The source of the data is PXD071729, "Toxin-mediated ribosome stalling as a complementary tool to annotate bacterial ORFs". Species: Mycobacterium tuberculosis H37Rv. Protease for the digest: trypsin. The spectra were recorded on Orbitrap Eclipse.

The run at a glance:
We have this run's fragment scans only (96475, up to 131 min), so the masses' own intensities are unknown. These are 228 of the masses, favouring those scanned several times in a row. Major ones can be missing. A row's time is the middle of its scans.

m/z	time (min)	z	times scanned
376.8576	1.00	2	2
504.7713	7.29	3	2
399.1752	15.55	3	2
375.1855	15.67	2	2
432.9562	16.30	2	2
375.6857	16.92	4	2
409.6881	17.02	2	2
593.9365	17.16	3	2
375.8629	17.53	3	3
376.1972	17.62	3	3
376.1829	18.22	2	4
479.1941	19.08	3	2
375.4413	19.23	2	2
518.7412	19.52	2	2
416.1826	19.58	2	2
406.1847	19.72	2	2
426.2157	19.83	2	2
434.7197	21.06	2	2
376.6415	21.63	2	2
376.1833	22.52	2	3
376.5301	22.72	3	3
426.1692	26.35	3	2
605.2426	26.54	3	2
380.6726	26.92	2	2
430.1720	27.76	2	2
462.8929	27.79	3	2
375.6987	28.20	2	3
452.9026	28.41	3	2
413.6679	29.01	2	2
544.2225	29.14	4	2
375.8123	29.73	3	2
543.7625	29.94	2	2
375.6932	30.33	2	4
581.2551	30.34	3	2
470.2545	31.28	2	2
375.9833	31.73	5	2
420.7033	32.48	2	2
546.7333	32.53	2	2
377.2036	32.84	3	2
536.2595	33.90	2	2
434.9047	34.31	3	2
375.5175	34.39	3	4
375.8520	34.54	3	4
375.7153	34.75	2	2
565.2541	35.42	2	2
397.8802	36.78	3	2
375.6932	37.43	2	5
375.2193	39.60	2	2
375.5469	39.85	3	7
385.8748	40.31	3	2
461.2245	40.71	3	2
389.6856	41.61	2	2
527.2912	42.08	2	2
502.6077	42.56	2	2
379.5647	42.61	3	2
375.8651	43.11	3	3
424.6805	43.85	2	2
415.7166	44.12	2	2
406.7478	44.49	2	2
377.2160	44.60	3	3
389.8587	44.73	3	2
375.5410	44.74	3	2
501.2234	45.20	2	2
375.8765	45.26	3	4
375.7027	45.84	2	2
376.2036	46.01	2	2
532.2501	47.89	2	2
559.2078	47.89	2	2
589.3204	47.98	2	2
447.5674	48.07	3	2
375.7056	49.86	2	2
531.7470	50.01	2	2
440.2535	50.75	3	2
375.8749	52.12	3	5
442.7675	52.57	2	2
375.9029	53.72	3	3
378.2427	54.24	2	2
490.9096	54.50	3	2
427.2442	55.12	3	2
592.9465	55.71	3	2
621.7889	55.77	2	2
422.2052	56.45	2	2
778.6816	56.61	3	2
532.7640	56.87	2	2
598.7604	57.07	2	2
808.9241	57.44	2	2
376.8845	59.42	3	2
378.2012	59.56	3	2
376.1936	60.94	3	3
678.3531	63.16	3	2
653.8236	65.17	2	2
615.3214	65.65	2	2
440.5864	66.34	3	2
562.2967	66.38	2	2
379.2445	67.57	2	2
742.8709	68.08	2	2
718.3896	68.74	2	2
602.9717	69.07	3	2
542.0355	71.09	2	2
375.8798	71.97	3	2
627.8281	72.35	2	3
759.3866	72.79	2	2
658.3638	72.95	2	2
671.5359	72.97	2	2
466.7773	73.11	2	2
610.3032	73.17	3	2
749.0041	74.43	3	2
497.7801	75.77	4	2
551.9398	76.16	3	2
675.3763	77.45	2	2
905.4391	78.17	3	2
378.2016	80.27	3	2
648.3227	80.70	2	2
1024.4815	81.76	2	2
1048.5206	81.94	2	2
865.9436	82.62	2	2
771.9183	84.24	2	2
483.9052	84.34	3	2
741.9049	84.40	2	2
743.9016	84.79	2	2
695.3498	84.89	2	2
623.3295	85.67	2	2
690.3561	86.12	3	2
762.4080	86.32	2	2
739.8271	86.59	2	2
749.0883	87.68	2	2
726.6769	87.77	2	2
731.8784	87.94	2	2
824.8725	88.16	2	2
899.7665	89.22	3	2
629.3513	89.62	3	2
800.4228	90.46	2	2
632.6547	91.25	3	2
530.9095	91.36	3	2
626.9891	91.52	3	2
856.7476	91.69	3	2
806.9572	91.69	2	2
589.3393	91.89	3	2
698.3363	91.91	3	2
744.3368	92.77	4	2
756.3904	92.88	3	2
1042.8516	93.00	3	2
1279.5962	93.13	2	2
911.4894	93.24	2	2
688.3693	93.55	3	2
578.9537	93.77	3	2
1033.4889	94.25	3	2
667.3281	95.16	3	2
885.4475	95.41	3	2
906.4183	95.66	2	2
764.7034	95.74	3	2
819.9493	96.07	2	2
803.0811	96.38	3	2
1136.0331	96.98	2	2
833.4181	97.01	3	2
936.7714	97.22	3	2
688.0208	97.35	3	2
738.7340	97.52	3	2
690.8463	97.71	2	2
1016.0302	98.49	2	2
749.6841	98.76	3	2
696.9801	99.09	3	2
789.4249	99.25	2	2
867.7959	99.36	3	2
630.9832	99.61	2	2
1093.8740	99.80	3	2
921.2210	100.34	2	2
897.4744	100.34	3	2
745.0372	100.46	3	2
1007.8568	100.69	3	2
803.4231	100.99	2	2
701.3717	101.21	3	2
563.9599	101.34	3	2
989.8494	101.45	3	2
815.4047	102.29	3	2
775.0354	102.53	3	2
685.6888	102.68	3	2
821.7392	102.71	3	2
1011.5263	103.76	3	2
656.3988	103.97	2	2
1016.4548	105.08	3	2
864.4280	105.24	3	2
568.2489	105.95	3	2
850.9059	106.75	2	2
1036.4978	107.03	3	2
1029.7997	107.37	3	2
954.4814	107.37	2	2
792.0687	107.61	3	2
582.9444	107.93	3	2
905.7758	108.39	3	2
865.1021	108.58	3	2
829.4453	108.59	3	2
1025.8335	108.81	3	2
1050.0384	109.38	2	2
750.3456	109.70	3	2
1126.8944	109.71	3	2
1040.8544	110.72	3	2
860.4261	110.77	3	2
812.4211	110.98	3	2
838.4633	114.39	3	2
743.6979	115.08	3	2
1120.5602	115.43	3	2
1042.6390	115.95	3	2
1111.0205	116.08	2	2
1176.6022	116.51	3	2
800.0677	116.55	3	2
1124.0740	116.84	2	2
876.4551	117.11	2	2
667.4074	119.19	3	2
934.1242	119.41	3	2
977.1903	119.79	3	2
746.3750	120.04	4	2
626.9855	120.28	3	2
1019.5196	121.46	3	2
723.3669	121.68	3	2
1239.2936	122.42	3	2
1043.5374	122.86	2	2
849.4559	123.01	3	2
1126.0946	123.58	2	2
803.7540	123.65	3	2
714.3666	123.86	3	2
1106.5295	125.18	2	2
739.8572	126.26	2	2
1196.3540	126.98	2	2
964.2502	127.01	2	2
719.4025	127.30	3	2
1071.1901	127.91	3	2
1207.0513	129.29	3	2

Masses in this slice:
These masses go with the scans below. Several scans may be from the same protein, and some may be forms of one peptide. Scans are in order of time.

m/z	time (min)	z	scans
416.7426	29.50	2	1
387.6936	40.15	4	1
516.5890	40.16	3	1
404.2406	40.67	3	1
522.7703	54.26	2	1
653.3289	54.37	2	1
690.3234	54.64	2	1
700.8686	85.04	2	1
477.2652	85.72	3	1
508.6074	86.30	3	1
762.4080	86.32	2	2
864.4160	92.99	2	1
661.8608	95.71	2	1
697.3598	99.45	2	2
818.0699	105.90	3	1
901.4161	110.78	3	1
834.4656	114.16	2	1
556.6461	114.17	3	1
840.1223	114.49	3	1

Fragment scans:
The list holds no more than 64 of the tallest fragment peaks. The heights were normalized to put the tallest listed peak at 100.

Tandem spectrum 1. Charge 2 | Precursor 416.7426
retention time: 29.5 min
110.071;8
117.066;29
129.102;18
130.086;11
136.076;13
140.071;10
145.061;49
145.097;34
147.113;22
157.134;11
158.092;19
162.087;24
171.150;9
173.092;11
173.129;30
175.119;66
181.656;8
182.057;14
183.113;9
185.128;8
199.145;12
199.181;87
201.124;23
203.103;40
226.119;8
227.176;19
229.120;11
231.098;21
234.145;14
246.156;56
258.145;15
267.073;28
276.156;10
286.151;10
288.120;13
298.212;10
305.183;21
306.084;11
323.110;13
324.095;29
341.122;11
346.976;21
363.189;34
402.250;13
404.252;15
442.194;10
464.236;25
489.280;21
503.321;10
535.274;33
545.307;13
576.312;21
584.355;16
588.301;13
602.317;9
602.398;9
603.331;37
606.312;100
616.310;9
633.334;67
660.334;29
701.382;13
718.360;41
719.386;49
Proposed sequence: ILAATSEK
Match confidence: very high
Protein: Anti-sigma-F factor antagonist RsfB (rsfB, P9WGE1)
Explained peaks: 147.113 [y1]; 276.156 [y2]; 363.189 [y3]; 464.236 [y4]; 535.274 [y5]; 606.312 [y6]; 719.386 [y7]; 227.176 [b2]; 298.212 [b3]; 129.102 [y1-H2O]; 130.086 [y1-NH3]; 258.145 [y2-H2O]; 588.301 [y6-H2O]; 701.382 [y7-H2O]; 199.181 [a2]

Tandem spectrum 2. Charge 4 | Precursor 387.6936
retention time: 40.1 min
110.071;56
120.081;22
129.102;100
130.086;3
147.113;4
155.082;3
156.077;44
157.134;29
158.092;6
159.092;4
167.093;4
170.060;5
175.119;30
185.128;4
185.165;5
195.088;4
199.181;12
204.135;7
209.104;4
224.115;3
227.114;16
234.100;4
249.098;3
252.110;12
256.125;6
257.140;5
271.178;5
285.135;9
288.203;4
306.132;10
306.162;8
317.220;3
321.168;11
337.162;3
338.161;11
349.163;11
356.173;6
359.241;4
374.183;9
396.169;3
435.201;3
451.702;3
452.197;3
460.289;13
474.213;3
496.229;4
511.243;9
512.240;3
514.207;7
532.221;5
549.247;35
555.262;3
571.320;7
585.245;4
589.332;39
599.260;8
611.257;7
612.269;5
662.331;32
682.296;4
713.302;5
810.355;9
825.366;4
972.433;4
Proposed sequence: VKPGGHFDAQHFAH
Match confidence: very high
Protein: Glutamate decarboxylase (gadB, I6YG46)
Explained peaks: 156.077 [y1]; 227.114 [y2]; 374.183 [y3]; 511.243 [y4]; 256.125 [y4++]; 825.366 [y7]; 972.433 [y8]; 612.269 [y11++]; 209.104 [y2-H2O]; 356.173 [y3-H2O]; 252.110 [internal GGH]; 337.162 [internal AQH]; 349.163 [internal PGGH]; 496.229 [internal PGGHF]; 611.257 [internal PGGHFD]; 110.071 [H immonium]; 120.081 [F immonium]

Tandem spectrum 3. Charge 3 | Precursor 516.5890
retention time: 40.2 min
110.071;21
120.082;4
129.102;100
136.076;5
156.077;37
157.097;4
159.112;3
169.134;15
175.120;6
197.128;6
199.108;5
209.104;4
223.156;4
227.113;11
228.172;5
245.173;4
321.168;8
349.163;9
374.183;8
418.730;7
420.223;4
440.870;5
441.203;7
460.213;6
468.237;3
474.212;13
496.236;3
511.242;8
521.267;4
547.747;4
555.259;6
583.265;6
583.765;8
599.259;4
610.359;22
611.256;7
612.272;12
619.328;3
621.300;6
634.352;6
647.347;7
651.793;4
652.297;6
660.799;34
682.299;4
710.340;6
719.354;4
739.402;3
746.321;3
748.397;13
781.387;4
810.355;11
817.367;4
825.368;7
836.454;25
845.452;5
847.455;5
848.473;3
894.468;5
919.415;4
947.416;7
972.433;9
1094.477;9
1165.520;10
Same neutral mass as scan 2, in a different charge state and at about the same time. The peaks in common include scan 2's y1, y2, y3, y4, y7, y8 and y11++.
Proposed sequence: VKPGGHFDAQHFAH
Match confidence: very high
Protein: Glutamate decarboxylase (gadB, I6YG46)
Explained peaks: 156.077 [y1]; 227.113 [y2]; 374.183 [y3]; 511.242 [y4]; 710.340 [y6]; 825.368 [y7]; 972.433 [y8]; 583.765 [y10++]; 612.272 [y11++]; 660.799 [y12++]; 440.870 [y12+++]; 228.172 [b2]; 209.104 [y2-H2O]; 651.793 [y12-H2O++]; 349.163 [internal PGGH]; 611.256 [internal PGGHFD]; 110.071 [H immonium]; 120.082 [F immonium]; 441.203 [y12+++ isotope]; 652.297 [y12-H2O++ isotope]

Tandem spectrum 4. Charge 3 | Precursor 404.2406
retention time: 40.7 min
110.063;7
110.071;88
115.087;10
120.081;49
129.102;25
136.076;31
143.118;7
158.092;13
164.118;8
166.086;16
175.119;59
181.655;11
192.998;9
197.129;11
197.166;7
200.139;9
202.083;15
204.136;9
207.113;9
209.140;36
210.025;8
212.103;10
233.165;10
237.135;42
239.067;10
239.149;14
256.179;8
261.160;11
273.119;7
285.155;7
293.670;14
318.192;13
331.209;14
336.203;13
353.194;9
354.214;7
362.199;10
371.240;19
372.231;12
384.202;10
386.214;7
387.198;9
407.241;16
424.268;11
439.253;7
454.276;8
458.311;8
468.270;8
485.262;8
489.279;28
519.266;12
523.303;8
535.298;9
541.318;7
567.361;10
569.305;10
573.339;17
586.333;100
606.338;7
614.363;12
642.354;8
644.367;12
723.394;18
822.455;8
Proposed sequence: KLFVHPNTVR
Match confidence: very high
Protein: Uncharacterized protein Rv2242 (Rv2242, P9WPH5)
Explained peaks: 175.119 [y1]; 489.279 [y4]; 586.333 [y5]; 293.670 [y5++]; 723.394 [y6]; 362.199 [y6++]; 822.455 [y7]; 485.262 [y8++]; 158.092 [y1-NH3]; 256.179 [y2-H2O]; 569.305 [y5-NH3]; 285.155 [y5-NH3++]; 353.194 [y6-H2O++]; 371.240 [b3-H2O]; 372.231 [b3-NH3]; 209.140 [internal VH-CO]; 212.103 [internal PN]; 233.165 [internal LF-CO]; 237.135 [internal VH]; 261.160 [internal LF]; 384.202 [internal FVH]; 110.071 [H immonium]; 120.081 [F immonium]

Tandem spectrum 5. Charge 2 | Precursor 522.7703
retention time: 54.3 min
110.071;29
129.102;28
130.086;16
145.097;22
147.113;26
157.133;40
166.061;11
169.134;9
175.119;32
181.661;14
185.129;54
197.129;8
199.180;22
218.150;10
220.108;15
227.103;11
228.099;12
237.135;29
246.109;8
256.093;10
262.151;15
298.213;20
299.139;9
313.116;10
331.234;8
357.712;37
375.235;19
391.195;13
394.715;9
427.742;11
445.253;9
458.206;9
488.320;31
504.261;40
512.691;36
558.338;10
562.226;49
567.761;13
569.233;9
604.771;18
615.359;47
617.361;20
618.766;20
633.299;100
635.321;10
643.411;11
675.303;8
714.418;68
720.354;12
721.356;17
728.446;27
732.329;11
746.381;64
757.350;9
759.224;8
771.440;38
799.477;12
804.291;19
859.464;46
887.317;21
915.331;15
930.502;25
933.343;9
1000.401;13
Proposed sequence: GDTGPELLSR
Match confidence: very high
Protein: Uncharacterized protein Rv2242 (Rv2242, P9WPH5)
Explained peaks: 175.119 [y1]; 262.151 [y2]; 375.235 [y3]; 488.320 [y4]; 617.361 [y5]; 714.418 [y6]; 357.712 [y6++]; 771.440 [y7]; 427.742 [y8-H2O++]; 256.093 [b3-H2O]; 313.116 [b4-H2O]; 246.109 [a3]
Looks chimeric with: IALIESQGGR, 2+, precursor 522.30. Ions: 185.129 [b2]; 298.213 [b3]; 633.299 [y6]; 746.381 [y7]; 859.464 [y8]; 930.502 [y9]

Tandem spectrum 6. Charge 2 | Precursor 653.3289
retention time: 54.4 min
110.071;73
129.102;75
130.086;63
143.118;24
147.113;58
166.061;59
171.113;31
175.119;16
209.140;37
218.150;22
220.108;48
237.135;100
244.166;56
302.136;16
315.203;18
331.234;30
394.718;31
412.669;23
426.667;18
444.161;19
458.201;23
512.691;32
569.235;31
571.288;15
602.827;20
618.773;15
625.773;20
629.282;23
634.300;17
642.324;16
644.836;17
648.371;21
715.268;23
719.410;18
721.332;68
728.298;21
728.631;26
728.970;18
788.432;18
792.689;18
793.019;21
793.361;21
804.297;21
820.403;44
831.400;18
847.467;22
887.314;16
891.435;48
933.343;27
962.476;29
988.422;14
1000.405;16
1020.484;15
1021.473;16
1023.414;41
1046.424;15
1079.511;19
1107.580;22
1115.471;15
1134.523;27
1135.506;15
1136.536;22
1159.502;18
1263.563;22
Proposed sequence: LATEAVSAMQER
Match confidence: high
Protein: Uncharacterized protein Rv2242 (Rv2242, P9WPH5)
Explained peaks: 175.119 [y1]; 634.300 [y5]; 721.332 [y6]; 820.403 [y7]; 891.435 [y8]; 1020.484 [y9]
Looks chimeric with: VHKEC[Carbamidomethyl]C[Carbamidomethyl]HGDLLEC[Carbamidomethyl]ADDRADLAK, 4+, precursor 653.80. Ions: 147.113 [y1]; 218.150 [y2]; 237.135 [b2]; 331.234 [y3]; 788.432 [y7]; 1134.523 [y10]; 1263.563 [y11]

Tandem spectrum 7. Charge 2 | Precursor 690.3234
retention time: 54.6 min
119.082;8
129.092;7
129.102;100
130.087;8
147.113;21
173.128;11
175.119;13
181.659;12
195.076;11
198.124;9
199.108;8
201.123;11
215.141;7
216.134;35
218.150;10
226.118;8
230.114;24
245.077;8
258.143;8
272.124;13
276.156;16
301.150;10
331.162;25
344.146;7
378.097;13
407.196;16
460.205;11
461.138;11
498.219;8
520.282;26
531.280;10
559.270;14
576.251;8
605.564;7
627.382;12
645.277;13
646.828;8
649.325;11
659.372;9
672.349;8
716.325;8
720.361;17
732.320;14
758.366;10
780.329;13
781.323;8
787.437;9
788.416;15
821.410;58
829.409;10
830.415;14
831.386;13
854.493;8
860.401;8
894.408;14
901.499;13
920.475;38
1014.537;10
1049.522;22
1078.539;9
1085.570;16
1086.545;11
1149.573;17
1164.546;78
Proposed sequence: DDM[Oxidation]TLEEAQLAK
Match confidence: high
Protein: Mycolic acid methyltransferase MmaA1 (mmaA1, P9WPB1)
Explained peaks: 147.113 [y1]; 218.150 [y2]; 659.372 [y6]; 788.416 [y7]; 901.499 [y8]; 1149.573 [y10]; 378.097 [b3]; 129.102 [y1-H2O]; 130.087 [y1-NH3]; 201.123 [y2-NH3]; 461.138 [b4-H2O]
Looks chimeric with: SKDEVTAELMEK, 2+, precursor 690.34. Ions: 216.134 [b2]; 276.156 [y2]; 331.162 [b3]; 407.196 [y3]; 460.205 [b4]; 520.282 [y4]; 559.270 [b5]; 649.325 [y5]; 720.361 [y6]; 821.410 [y7]; 860.401 [b8]; 920.475 [y8]; 1049.522 [y9]; 1164.546 [y10]

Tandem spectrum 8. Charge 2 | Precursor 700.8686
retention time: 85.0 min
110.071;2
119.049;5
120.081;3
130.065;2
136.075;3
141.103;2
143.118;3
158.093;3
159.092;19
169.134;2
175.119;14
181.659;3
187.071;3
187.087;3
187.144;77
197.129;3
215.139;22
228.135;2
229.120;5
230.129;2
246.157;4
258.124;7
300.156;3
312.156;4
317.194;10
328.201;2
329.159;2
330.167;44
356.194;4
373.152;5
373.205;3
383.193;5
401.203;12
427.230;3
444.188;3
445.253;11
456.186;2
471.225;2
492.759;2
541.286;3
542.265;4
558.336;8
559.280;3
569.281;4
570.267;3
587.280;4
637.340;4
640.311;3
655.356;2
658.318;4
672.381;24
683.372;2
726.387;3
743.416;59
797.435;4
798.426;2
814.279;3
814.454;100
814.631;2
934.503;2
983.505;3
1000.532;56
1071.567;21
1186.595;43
Proposed sequence: TLDAWAANLQAAR
Match confidence: very high
Protein: Mycolic acid methyltransferase MmaA1 (mmaA1, P9WPB1)
Explained peaks: 175.119 [y1]; 246.157 [y2]; 317.194 [y3]; 445.253 [y4]; 558.336 [y5]; 672.381 [y6]; 743.416 [y7]; 814.454 [y8]; 1000.532 [y9]; 1071.567 [y10]; 1186.595 [y11]; 215.139 [b2]; 330.167 [b3]; 401.203 [b4]; 587.280 [b5]; 658.318 [b6]; 158.093 [y1-NH3]; 655.356 [y6-NH3]; 726.387 [y7-NH3]; 797.435 [y8-NH3]; 983.505 [y9-NH3]; 197.129 [b2-H2O]; 312.156 [b3-H2O]; 383.193 [b4-H2O]; 640.311 [b6-H2O]; 187.144 [a2]; 373.205 [a4]; 187.071 [internal DA]; 228.135 [internal NL]; 229.120 [internal LD]; 230.129 [internal AW-CO]; 258.124 [internal AW]; 300.156 [internal LDA]; 329.159 [internal AWA]; 356.194 [internal NLQ]; 373.152 [internal DAW]; 427.230 [internal ANLQ]; 444.188 [internal DAWA]; 159.092 [W immonium]

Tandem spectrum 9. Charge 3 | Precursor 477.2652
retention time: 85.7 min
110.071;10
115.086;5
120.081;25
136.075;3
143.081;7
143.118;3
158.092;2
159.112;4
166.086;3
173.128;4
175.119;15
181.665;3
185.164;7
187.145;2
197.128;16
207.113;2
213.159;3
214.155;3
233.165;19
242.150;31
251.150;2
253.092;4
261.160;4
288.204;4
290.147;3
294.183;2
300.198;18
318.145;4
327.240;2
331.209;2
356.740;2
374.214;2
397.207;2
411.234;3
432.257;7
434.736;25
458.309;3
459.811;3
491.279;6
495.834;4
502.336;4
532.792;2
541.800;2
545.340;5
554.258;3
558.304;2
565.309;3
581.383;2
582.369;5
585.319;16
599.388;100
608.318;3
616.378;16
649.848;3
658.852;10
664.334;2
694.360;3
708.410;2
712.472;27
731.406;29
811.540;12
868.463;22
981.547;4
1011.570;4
Proposed sequence: LFSTLHDALTGVR
Match confidence: very high
Protein: Anti-sigma-F factor antagonist RsfB (rsfB, P9WGE1)
Explained peaks: 175.119 [y1]; 331.209 [y3]; 432.257 [y4]; 545.340 [y5]; 616.378 [y6]; 731.406 [y7]; 868.463 [y8]; 434.736 [y8++]; 981.547 [y9]; 491.279 [y9++]; 541.800 [y10++]; 585.319 [y11++]; 658.852 [y12++]; 261.160 [b2]; 158.092 [y1-NH3]; 532.792 [y10-H2O++]; 649.848 [y12-H2O++]; 233.165 [a2]; 251.150 [internal LH]; 253.092 [internal HD]; 110.071 [H immonium]; 120.081 [F immonium]
Looks chimeric with: AAVLPTLIR, 2+, precursor 477.31. Ions: 143.081 [b2]; 242.150 [b3]; 288.204 [y2]; 502.336 [y4]; 599.388 [y5]; 712.472 [y6]; 811.540 [y7]

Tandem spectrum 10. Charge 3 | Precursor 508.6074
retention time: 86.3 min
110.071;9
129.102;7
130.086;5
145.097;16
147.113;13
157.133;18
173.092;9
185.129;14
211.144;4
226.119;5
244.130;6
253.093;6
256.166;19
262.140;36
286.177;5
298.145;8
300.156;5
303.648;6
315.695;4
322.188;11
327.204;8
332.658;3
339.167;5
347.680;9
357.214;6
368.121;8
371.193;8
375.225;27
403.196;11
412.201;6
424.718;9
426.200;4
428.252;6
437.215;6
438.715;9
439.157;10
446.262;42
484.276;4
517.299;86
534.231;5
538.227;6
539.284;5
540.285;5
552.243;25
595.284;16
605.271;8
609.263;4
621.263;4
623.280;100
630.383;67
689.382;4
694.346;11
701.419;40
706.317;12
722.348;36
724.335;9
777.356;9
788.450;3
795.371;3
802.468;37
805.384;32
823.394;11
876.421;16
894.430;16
Proposed sequence: ALHDDAVTALAALDK
Match confidence: very high
Protein: Glutamate decarboxylase (gadB, I6YG46)
Explained peaks: 147.113 [y1]; 262.140 [y2]; 375.225 [y3]; 446.262 [y4]; 517.299 [y5]; 630.383 [y6]; 315.695 [y6++]; 701.419 [y7]; 802.468 [y8]; 185.129 [b2]; 322.188 [b3]; 437.215 [b4]; 552.243 [b5]; 623.280 [b6]; 722.348 [b7]; 823.394 [b8]; 412.201 [b8++]; 894.430 [b9]; 129.102 [y1-H2O]; 130.086 [y1-NH3]; 244.130 [y2-H2O]; 357.214 [y3-H2O]; 428.252 [y4-H2O]; 534.231 [b5-H2O]; 605.271 [b6-H2O]; 805.384 [b8-H2O]; 403.196 [b8-H2O++]; 876.421 [b9-H2O]; 438.715 [b9-H2O++]; 157.133 [a2]; 595.284 [a6]; 145.097 [internal TA-CO]; 173.092 [internal TA]; 253.093 [internal HD]; 256.166 [internal ALA]; 286.177 [internal TAL]; 300.156 [internal ALD]; 327.204 [internal ALAA]; 368.121 [internal HDD]; 371.193 [internal AALD]; 439.157 [internal HDDA]; 110.071 [H immonium]

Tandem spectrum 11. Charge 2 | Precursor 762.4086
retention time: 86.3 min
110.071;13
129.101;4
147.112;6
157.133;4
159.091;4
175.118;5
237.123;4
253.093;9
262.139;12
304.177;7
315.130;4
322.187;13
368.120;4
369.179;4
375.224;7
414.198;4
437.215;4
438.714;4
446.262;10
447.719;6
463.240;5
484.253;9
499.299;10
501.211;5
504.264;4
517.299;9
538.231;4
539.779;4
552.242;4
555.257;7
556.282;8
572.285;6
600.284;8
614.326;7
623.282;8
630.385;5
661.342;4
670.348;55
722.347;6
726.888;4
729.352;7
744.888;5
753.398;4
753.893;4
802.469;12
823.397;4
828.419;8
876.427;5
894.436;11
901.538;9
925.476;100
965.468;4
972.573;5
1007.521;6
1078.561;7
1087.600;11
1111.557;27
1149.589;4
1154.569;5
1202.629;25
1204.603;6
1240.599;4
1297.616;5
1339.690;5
The same neutral mass as scan 10, at another charge and at about the same time. The peaks in common include scan 10's b9, y1, y2, y3, y4, y5, y6 and y8.
Proposed sequence: ALHDDAVTALAALDK
Match confidence: very high
Protein: Glutamate decarboxylase (gadB, I6YG46)
Explained peaks: 147.112 [y1]; 262.139 [y2]; 375.224 [y3]; 446.262 [y4]; 517.299 [y5]; 630.385 [y6]; 802.469 [y8]; 901.538 [y9]; 972.573 [y10]; 1087.600 [y11]; 1202.629 [y12]; 1339.690 [y13]; 670.348 [y13++]; 726.888 [y14++]; 322.187 [b3]; 437.215 [b4]; 552.242 [b5]; 623.282 [b6]; 722.347 [b7]; 823.397 [b8]; 894.436 [b9]; 447.719 [b9++]; 1007.521 [b10]; 504.264 [b10++]; 1078.561 [b11]; 539.779 [b11++]; 1149.589 [b12]; 129.101 [y1-H2O]; 661.342 [y13-H2O++]; 304.177 [b3-H2O]; 876.427 [b9-H2O]; 438.714 [b9-H2O++]; 157.133 [a2]; 753.398 [parent-H2O++]; 753.893 [parent-NH3++]; 253.093 [internal HD]; 368.120 [internal HDD]; 110.071 [H immonium]
Looks chimeric with: VGAGEWPVDDNPLR, 2+, precursor 762.88. Ions: 175.118 [y1]; 414.198 [b5]; 499.299 [y4]; 614.326 [y5]; 729.352 [y6]; 828.419 [y7]; 925.476 [y8]; 1111.557 [y9]; 1240.599 [y10]; 1297.616 [y11]

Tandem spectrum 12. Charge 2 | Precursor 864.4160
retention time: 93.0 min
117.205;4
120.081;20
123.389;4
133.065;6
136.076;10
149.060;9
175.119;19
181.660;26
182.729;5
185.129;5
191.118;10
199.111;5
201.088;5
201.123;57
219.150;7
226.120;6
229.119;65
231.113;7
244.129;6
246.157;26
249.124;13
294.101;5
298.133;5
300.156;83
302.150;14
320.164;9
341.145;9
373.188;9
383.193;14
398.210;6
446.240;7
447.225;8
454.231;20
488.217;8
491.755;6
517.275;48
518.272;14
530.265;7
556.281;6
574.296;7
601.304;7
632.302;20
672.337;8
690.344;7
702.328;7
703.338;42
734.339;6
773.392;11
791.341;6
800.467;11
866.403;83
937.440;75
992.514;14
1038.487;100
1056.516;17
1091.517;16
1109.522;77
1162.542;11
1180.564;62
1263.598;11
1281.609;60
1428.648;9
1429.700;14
Proposed sequence: DLAFTAATAYADAAEAR
Match confidence: very high
Protein: Uncharacterized protein Rv2242 (Rv2242, P9WPH5)
Explained peaks: 175.119 [y1]; 246.157 [y2]; 446.240 [y4]; 517.275 [y5]; 632.302 [y6]; 703.338 [y7]; 866.403 [y8]; 937.440 [y9]; 1038.487 [y10]; 1109.522 [y11]; 1180.564 [y12]; 1281.609 [y13]; 229.119 [b2]; 300.156 [b3]; 447.225 [b4]; 690.344 [b7]; 1091.517 [y11-H2O]; 1162.542 [y12-H2O]; 1263.598 [y13-H2O]; 530.265 [b5-H2O]; 601.304 [b6-H2O]; 672.337 [b7-H2O]; 773.392 [b8-H2O]; 201.123 [a2]; 185.129 [internal LA]; 201.088 [internal AE]; 226.120 [internal TAA-H2O]; 231.113 [internal FT-H2O]; 244.129 [internal TAA]; 249.124 [internal FT]; 120.081 [F immonium]; 136.076 [Y immonium]

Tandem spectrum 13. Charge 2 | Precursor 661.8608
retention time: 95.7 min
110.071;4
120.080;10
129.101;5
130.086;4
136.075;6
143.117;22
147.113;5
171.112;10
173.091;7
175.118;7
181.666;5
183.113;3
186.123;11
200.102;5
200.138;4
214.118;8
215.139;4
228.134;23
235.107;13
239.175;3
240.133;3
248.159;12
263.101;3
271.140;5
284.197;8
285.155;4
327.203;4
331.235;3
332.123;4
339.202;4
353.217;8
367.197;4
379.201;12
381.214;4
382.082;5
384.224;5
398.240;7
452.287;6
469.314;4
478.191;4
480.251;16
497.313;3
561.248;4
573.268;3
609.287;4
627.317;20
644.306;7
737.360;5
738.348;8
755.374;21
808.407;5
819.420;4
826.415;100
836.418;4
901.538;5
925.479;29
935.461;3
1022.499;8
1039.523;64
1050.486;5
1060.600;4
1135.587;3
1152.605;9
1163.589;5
Proposed sequence: GLINVAQFTMTK
Match confidence: very high
Protein: Mycolic acid methyltransferase MmaA1 (mmaA1, P9WPB1)
Explained peaks: 147.113 [y1]; 248.159 [y2]; 379.201 [y3]; 480.251 [y4]; 627.317 [y5]; 755.374 [y6]; 826.415 [y7]; 925.479 [y8]; 1039.523 [y9]; 1152.605 [y10]; 171.112 [b2]; 284.197 [b3]; 398.240 [b4]; 497.313 [b5]; 129.101 [y1-H2O]; 130.086 [y1-NH3]; 737.360 [y6-H2O]; 738.348 [y6-NH3]; 808.407 [y7-H2O]; 1022.499 [y9-NH3]; 1135.587 [y10-NH3]; 381.214 [b4-NH3]; 143.117 [a2]; 469.314 [a5]; 186.123 [internal NV-CO]; 200.102 [internal AQ]; 200.138 [internal IN-CO]; 214.118 [internal NV]; 228.134 [internal IN]; 285.155 [internal NVA]; 327.203 [internal INV]; 120.080 [F immonium]

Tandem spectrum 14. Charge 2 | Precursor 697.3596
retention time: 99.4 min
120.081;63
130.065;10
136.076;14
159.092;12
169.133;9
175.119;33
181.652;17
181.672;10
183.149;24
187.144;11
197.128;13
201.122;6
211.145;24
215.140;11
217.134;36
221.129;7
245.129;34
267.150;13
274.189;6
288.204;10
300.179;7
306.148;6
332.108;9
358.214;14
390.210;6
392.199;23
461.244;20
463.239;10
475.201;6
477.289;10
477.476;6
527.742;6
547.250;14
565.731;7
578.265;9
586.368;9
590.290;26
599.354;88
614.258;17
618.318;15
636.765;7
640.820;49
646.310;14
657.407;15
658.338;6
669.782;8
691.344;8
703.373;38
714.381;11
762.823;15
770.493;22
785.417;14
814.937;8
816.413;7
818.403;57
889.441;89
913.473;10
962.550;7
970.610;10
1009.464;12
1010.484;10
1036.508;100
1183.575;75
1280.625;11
Proposed sequence: LPFFADLEASQR
Match confidence: very high
Protein: Uncharacterized protein Rv2242 (Rv2242, P9WPH5)
Explained peaks: 175.119 [y1]; 390.210 [y3]; 461.244 [y4]; 590.290 [y5]; 703.373 [y6]; 818.403 [y7]; 889.441 [y8]; 1036.508 [y9]; 1183.575 [y10]; 1280.625 [y11]; 640.820 [y11++]; 211.145 [b2]; 358.214 [b3]; 691.344 [b6]; 183.149 [a2]; 217.134 [internal PF-CO]; 245.129 [internal PF]; 392.199 [internal PFF]; 578.265 [internal PFFAD]; 120.081 [F immonium]

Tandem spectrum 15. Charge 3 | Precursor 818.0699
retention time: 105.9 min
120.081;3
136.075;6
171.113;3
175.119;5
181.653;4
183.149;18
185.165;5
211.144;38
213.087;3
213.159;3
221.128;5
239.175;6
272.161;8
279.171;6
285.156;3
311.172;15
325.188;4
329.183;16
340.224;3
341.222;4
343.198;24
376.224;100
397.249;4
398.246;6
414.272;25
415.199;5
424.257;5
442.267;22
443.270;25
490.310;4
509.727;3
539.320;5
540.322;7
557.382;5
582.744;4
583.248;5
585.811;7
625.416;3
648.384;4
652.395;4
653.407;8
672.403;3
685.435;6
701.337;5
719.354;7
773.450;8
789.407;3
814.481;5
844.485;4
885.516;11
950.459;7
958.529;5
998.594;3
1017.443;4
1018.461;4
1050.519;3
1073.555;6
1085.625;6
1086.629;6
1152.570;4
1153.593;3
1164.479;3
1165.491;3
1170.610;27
Proposed sequence: TFGWQVPAYTMPDNATDVAVLR
Match confidence: high
Protein: Glutamate decarboxylase (gadB, I6YG46)
Explained peaks: 175.119 [y1]; 557.382 [y5]; 672.403 [y6]; 773.450 [y7]; 844.485 [y8]; 958.529 [y9]; 1073.555 [y10]; 1170.610 [y11]; 585.811 [y11++]; 719.354 [b6]; 1153.593 [y11-NH3]; 701.337 [b6-H2O]; 221.128 [a2]; 120.081 [F immonium]; 136.075 [Y immonium]
Looks chimeric with: M[Oxidation]VHNGIEYGM[Oxidation]MASLAEGLNILR, 3+, precursor 817.73. Ions: 685.435 [y6]; 814.481 [y7]; 885.516 [y8]; 998.594 [y9]; 1017.443 [b9]; 1085.625 [y10]; 1164.479 [b10]

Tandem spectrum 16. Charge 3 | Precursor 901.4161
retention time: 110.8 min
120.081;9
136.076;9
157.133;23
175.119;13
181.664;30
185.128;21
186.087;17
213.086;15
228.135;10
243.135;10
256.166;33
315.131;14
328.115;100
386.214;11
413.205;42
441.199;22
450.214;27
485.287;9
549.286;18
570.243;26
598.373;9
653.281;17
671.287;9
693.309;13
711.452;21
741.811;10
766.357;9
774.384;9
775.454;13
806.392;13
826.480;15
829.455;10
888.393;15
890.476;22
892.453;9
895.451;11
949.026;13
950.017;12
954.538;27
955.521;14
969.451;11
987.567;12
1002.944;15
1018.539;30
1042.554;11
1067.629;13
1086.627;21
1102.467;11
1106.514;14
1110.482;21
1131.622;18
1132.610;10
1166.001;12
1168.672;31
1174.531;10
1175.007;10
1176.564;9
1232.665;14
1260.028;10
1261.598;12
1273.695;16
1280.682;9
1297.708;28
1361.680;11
Proposed sequence: AIAVQSEEVYNNFMHYLTGC[Carbamidomethyl]AER
Match confidence: high
Protein: Mycolic acid methyltransferase MmaA1 (mmaA1, P9WPB1)
Explained peaks: 175.119 [y1]; 693.309 [y6]; 806.392 [y7]; 969.451 [y8]; 1106.514 [y9]; 888.393 [y14++]; 1110.482 [y18++]; 185.128 [b2]; 256.166 [b3]; 1166.001 [y19-NH3++]; 157.133 [a2]; 120.081 [F immonium]; 136.076 [Y immonium]

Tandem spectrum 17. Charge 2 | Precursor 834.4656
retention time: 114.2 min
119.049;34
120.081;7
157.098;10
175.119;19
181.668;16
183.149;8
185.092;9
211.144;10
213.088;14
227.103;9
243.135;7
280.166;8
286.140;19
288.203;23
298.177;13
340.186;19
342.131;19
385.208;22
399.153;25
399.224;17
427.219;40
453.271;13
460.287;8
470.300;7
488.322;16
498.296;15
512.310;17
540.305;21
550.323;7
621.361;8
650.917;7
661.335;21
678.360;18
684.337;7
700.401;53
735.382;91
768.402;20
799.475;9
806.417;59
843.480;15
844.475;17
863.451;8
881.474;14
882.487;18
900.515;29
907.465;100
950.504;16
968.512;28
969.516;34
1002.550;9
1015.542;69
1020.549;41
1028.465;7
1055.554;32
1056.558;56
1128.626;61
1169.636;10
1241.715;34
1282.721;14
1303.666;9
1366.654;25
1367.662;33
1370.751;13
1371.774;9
Proposed sequence: SPLELLDTVPDSLLR
Match confidence: very high
Protein: Uncharacterized protein Rv2242 (Rv2242, P9WPH5)
Explained peaks: 175.119 [y1]; 288.203 [y2]; 488.322 [y4]; 700.401 [y6]; 799.475 [y7]; 900.515 [y8]; 1015.542 [y9]; 1128.626 [y10]; 1241.715 [y11]; 621.361 [y11++]; 1370.751 [y12]; 185.092 [b2]; 298.177 [b3]; 427.219 [b4]; 540.305 [b5]; 768.402 [b7]; 470.300 [y4-H2O]; 280.166 [b3-H2O]; 950.504 [b9-H2O]; 157.098 [a2]; 399.224 [a4]; 512.310 [a5]; 340.186 [internal PLE]; 453.271 [internal PLEL]
Looks chimeric with: DAVVLLPDFPVPDLR, 2+, precursor 833.47. Ions: 286.140 [b3]; 385.208 [b4]; 498.296 [b5]; 1055.554 [y9]

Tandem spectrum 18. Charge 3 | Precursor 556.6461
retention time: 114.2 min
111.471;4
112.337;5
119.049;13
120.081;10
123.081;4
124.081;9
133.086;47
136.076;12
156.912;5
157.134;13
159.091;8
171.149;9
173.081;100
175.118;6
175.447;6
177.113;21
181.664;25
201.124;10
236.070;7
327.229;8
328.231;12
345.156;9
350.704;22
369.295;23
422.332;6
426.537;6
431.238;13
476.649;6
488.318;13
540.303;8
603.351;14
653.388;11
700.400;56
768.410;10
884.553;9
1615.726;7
Same neutral mass as scan 17, at another charge and at about the same time. Shared peaks include scan 17's b5, b7, y1, y4 and y6.
Proposed sequence: SPLELLDTVPDSLLR
Match confidence: very high
Protein: Uncharacterized protein Rv2242 (Rv2242, P9WPH5)
Explained peaks: 175.118 [y1]; 488.318 [y4]; 603.351 [y5]; 700.400 [y6]; 350.704 [y6++]; 540.303 [b5]; 653.388 [b6]; 768.410 [b7]

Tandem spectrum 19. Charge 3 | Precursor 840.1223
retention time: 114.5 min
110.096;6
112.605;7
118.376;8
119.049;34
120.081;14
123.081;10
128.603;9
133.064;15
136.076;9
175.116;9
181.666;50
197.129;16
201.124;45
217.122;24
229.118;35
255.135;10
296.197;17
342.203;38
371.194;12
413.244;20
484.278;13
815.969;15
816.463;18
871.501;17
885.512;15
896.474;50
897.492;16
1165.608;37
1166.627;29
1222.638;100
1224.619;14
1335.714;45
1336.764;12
Proposed sequence: DLLAAFADAPVVIGPTAPMLTAAHR
Match confidence: high
Protein: Uncharacterized protein Rv2242 (Rv2242, P9WPH5)
Explained peaks: 175.116 [y1]; 896.474 [y8]; 1165.608 [y11]; 1222.638 [y12]; 1335.714 [y13]; 815.969 [y16++]; 229.118 [b2]; 342.203 [b3]; 413.244 [b4]; 484.278 [b5]; 201.124 [a2]; 197.129 [internal PV]; 296.197 [internal PVV]; 120.081 [F immonium]

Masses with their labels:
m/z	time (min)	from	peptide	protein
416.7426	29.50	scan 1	ILAATSEK	rsfB
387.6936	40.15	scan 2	VKPGGHFDAQHFAH	gadB
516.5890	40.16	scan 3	VKPGGHFDAQHFAH	gadB
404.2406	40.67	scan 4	KLFVHPNTVR	Rv2242
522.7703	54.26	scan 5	GDTGPELLSR	Rv2242
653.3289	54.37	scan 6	LATEAVSAMQER	Rv2242
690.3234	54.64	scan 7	DDM[Oxidation]TLEEAQLAK	mmaA1
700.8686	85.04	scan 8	TLDAWAANLQAAR	mmaA1
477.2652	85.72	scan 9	LFSTLHDALTGVR	rsfB
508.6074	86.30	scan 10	ALHDDAVTALAALDK	gadB
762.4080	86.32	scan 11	ALHDDAVTALAALDK	gadB
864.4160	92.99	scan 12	DLAFTAATAYADAAEAR	Rv2242
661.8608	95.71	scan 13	GLINVAQFTMTK	mmaA1
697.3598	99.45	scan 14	LPFFADLEASQR	Rv2242
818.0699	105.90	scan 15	TFGWQVPAYTMPDNATDVAVLR	gadB
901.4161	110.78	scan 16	AIAVQSEEVYNNFMHYLTGC[Carbamidomethyl]AER	mmaA1
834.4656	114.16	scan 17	SPLELLDTVPDSLLR	Rv2242
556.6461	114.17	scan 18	SPLELLDTVPDSLLR	Rv2242
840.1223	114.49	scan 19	DLLAAFADAPVVIGPTAPMLTAAHR	Rv2242

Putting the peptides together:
- Scans 1 and 9: 2 peptides of Anti-sigma-F factor antagonist RsfB (rsfB, P9WGE1). These scans cover residues 66-73 and 104-116 of its 122 residues.
- Scans 2, 3, 10, 11 and 15: 3 peptides of Glutamate decarboxylase (gadB, I6YG46). These scans cover residues 397-418 and 432-460 of its 460 residues.
- Scans 4, 5, 6, 12, 14, 17, 18 and 19: 7 peptides of Uncharacterized protein Rv2242 (Rv2242, P9WPH5). These scans cover residues 14-28, 37-60, 146-162, 180-189, 265-289 and 367-376 of its 414 residues.
- Scans 7, 8, 13 and 16: 4 peptides of Mycolic acid methyltransferase MmaA1 (mmaA1, P9WPB1). These scans cover residues 40-51, 234-246, 249-271 and 275-286 of its 286 residues.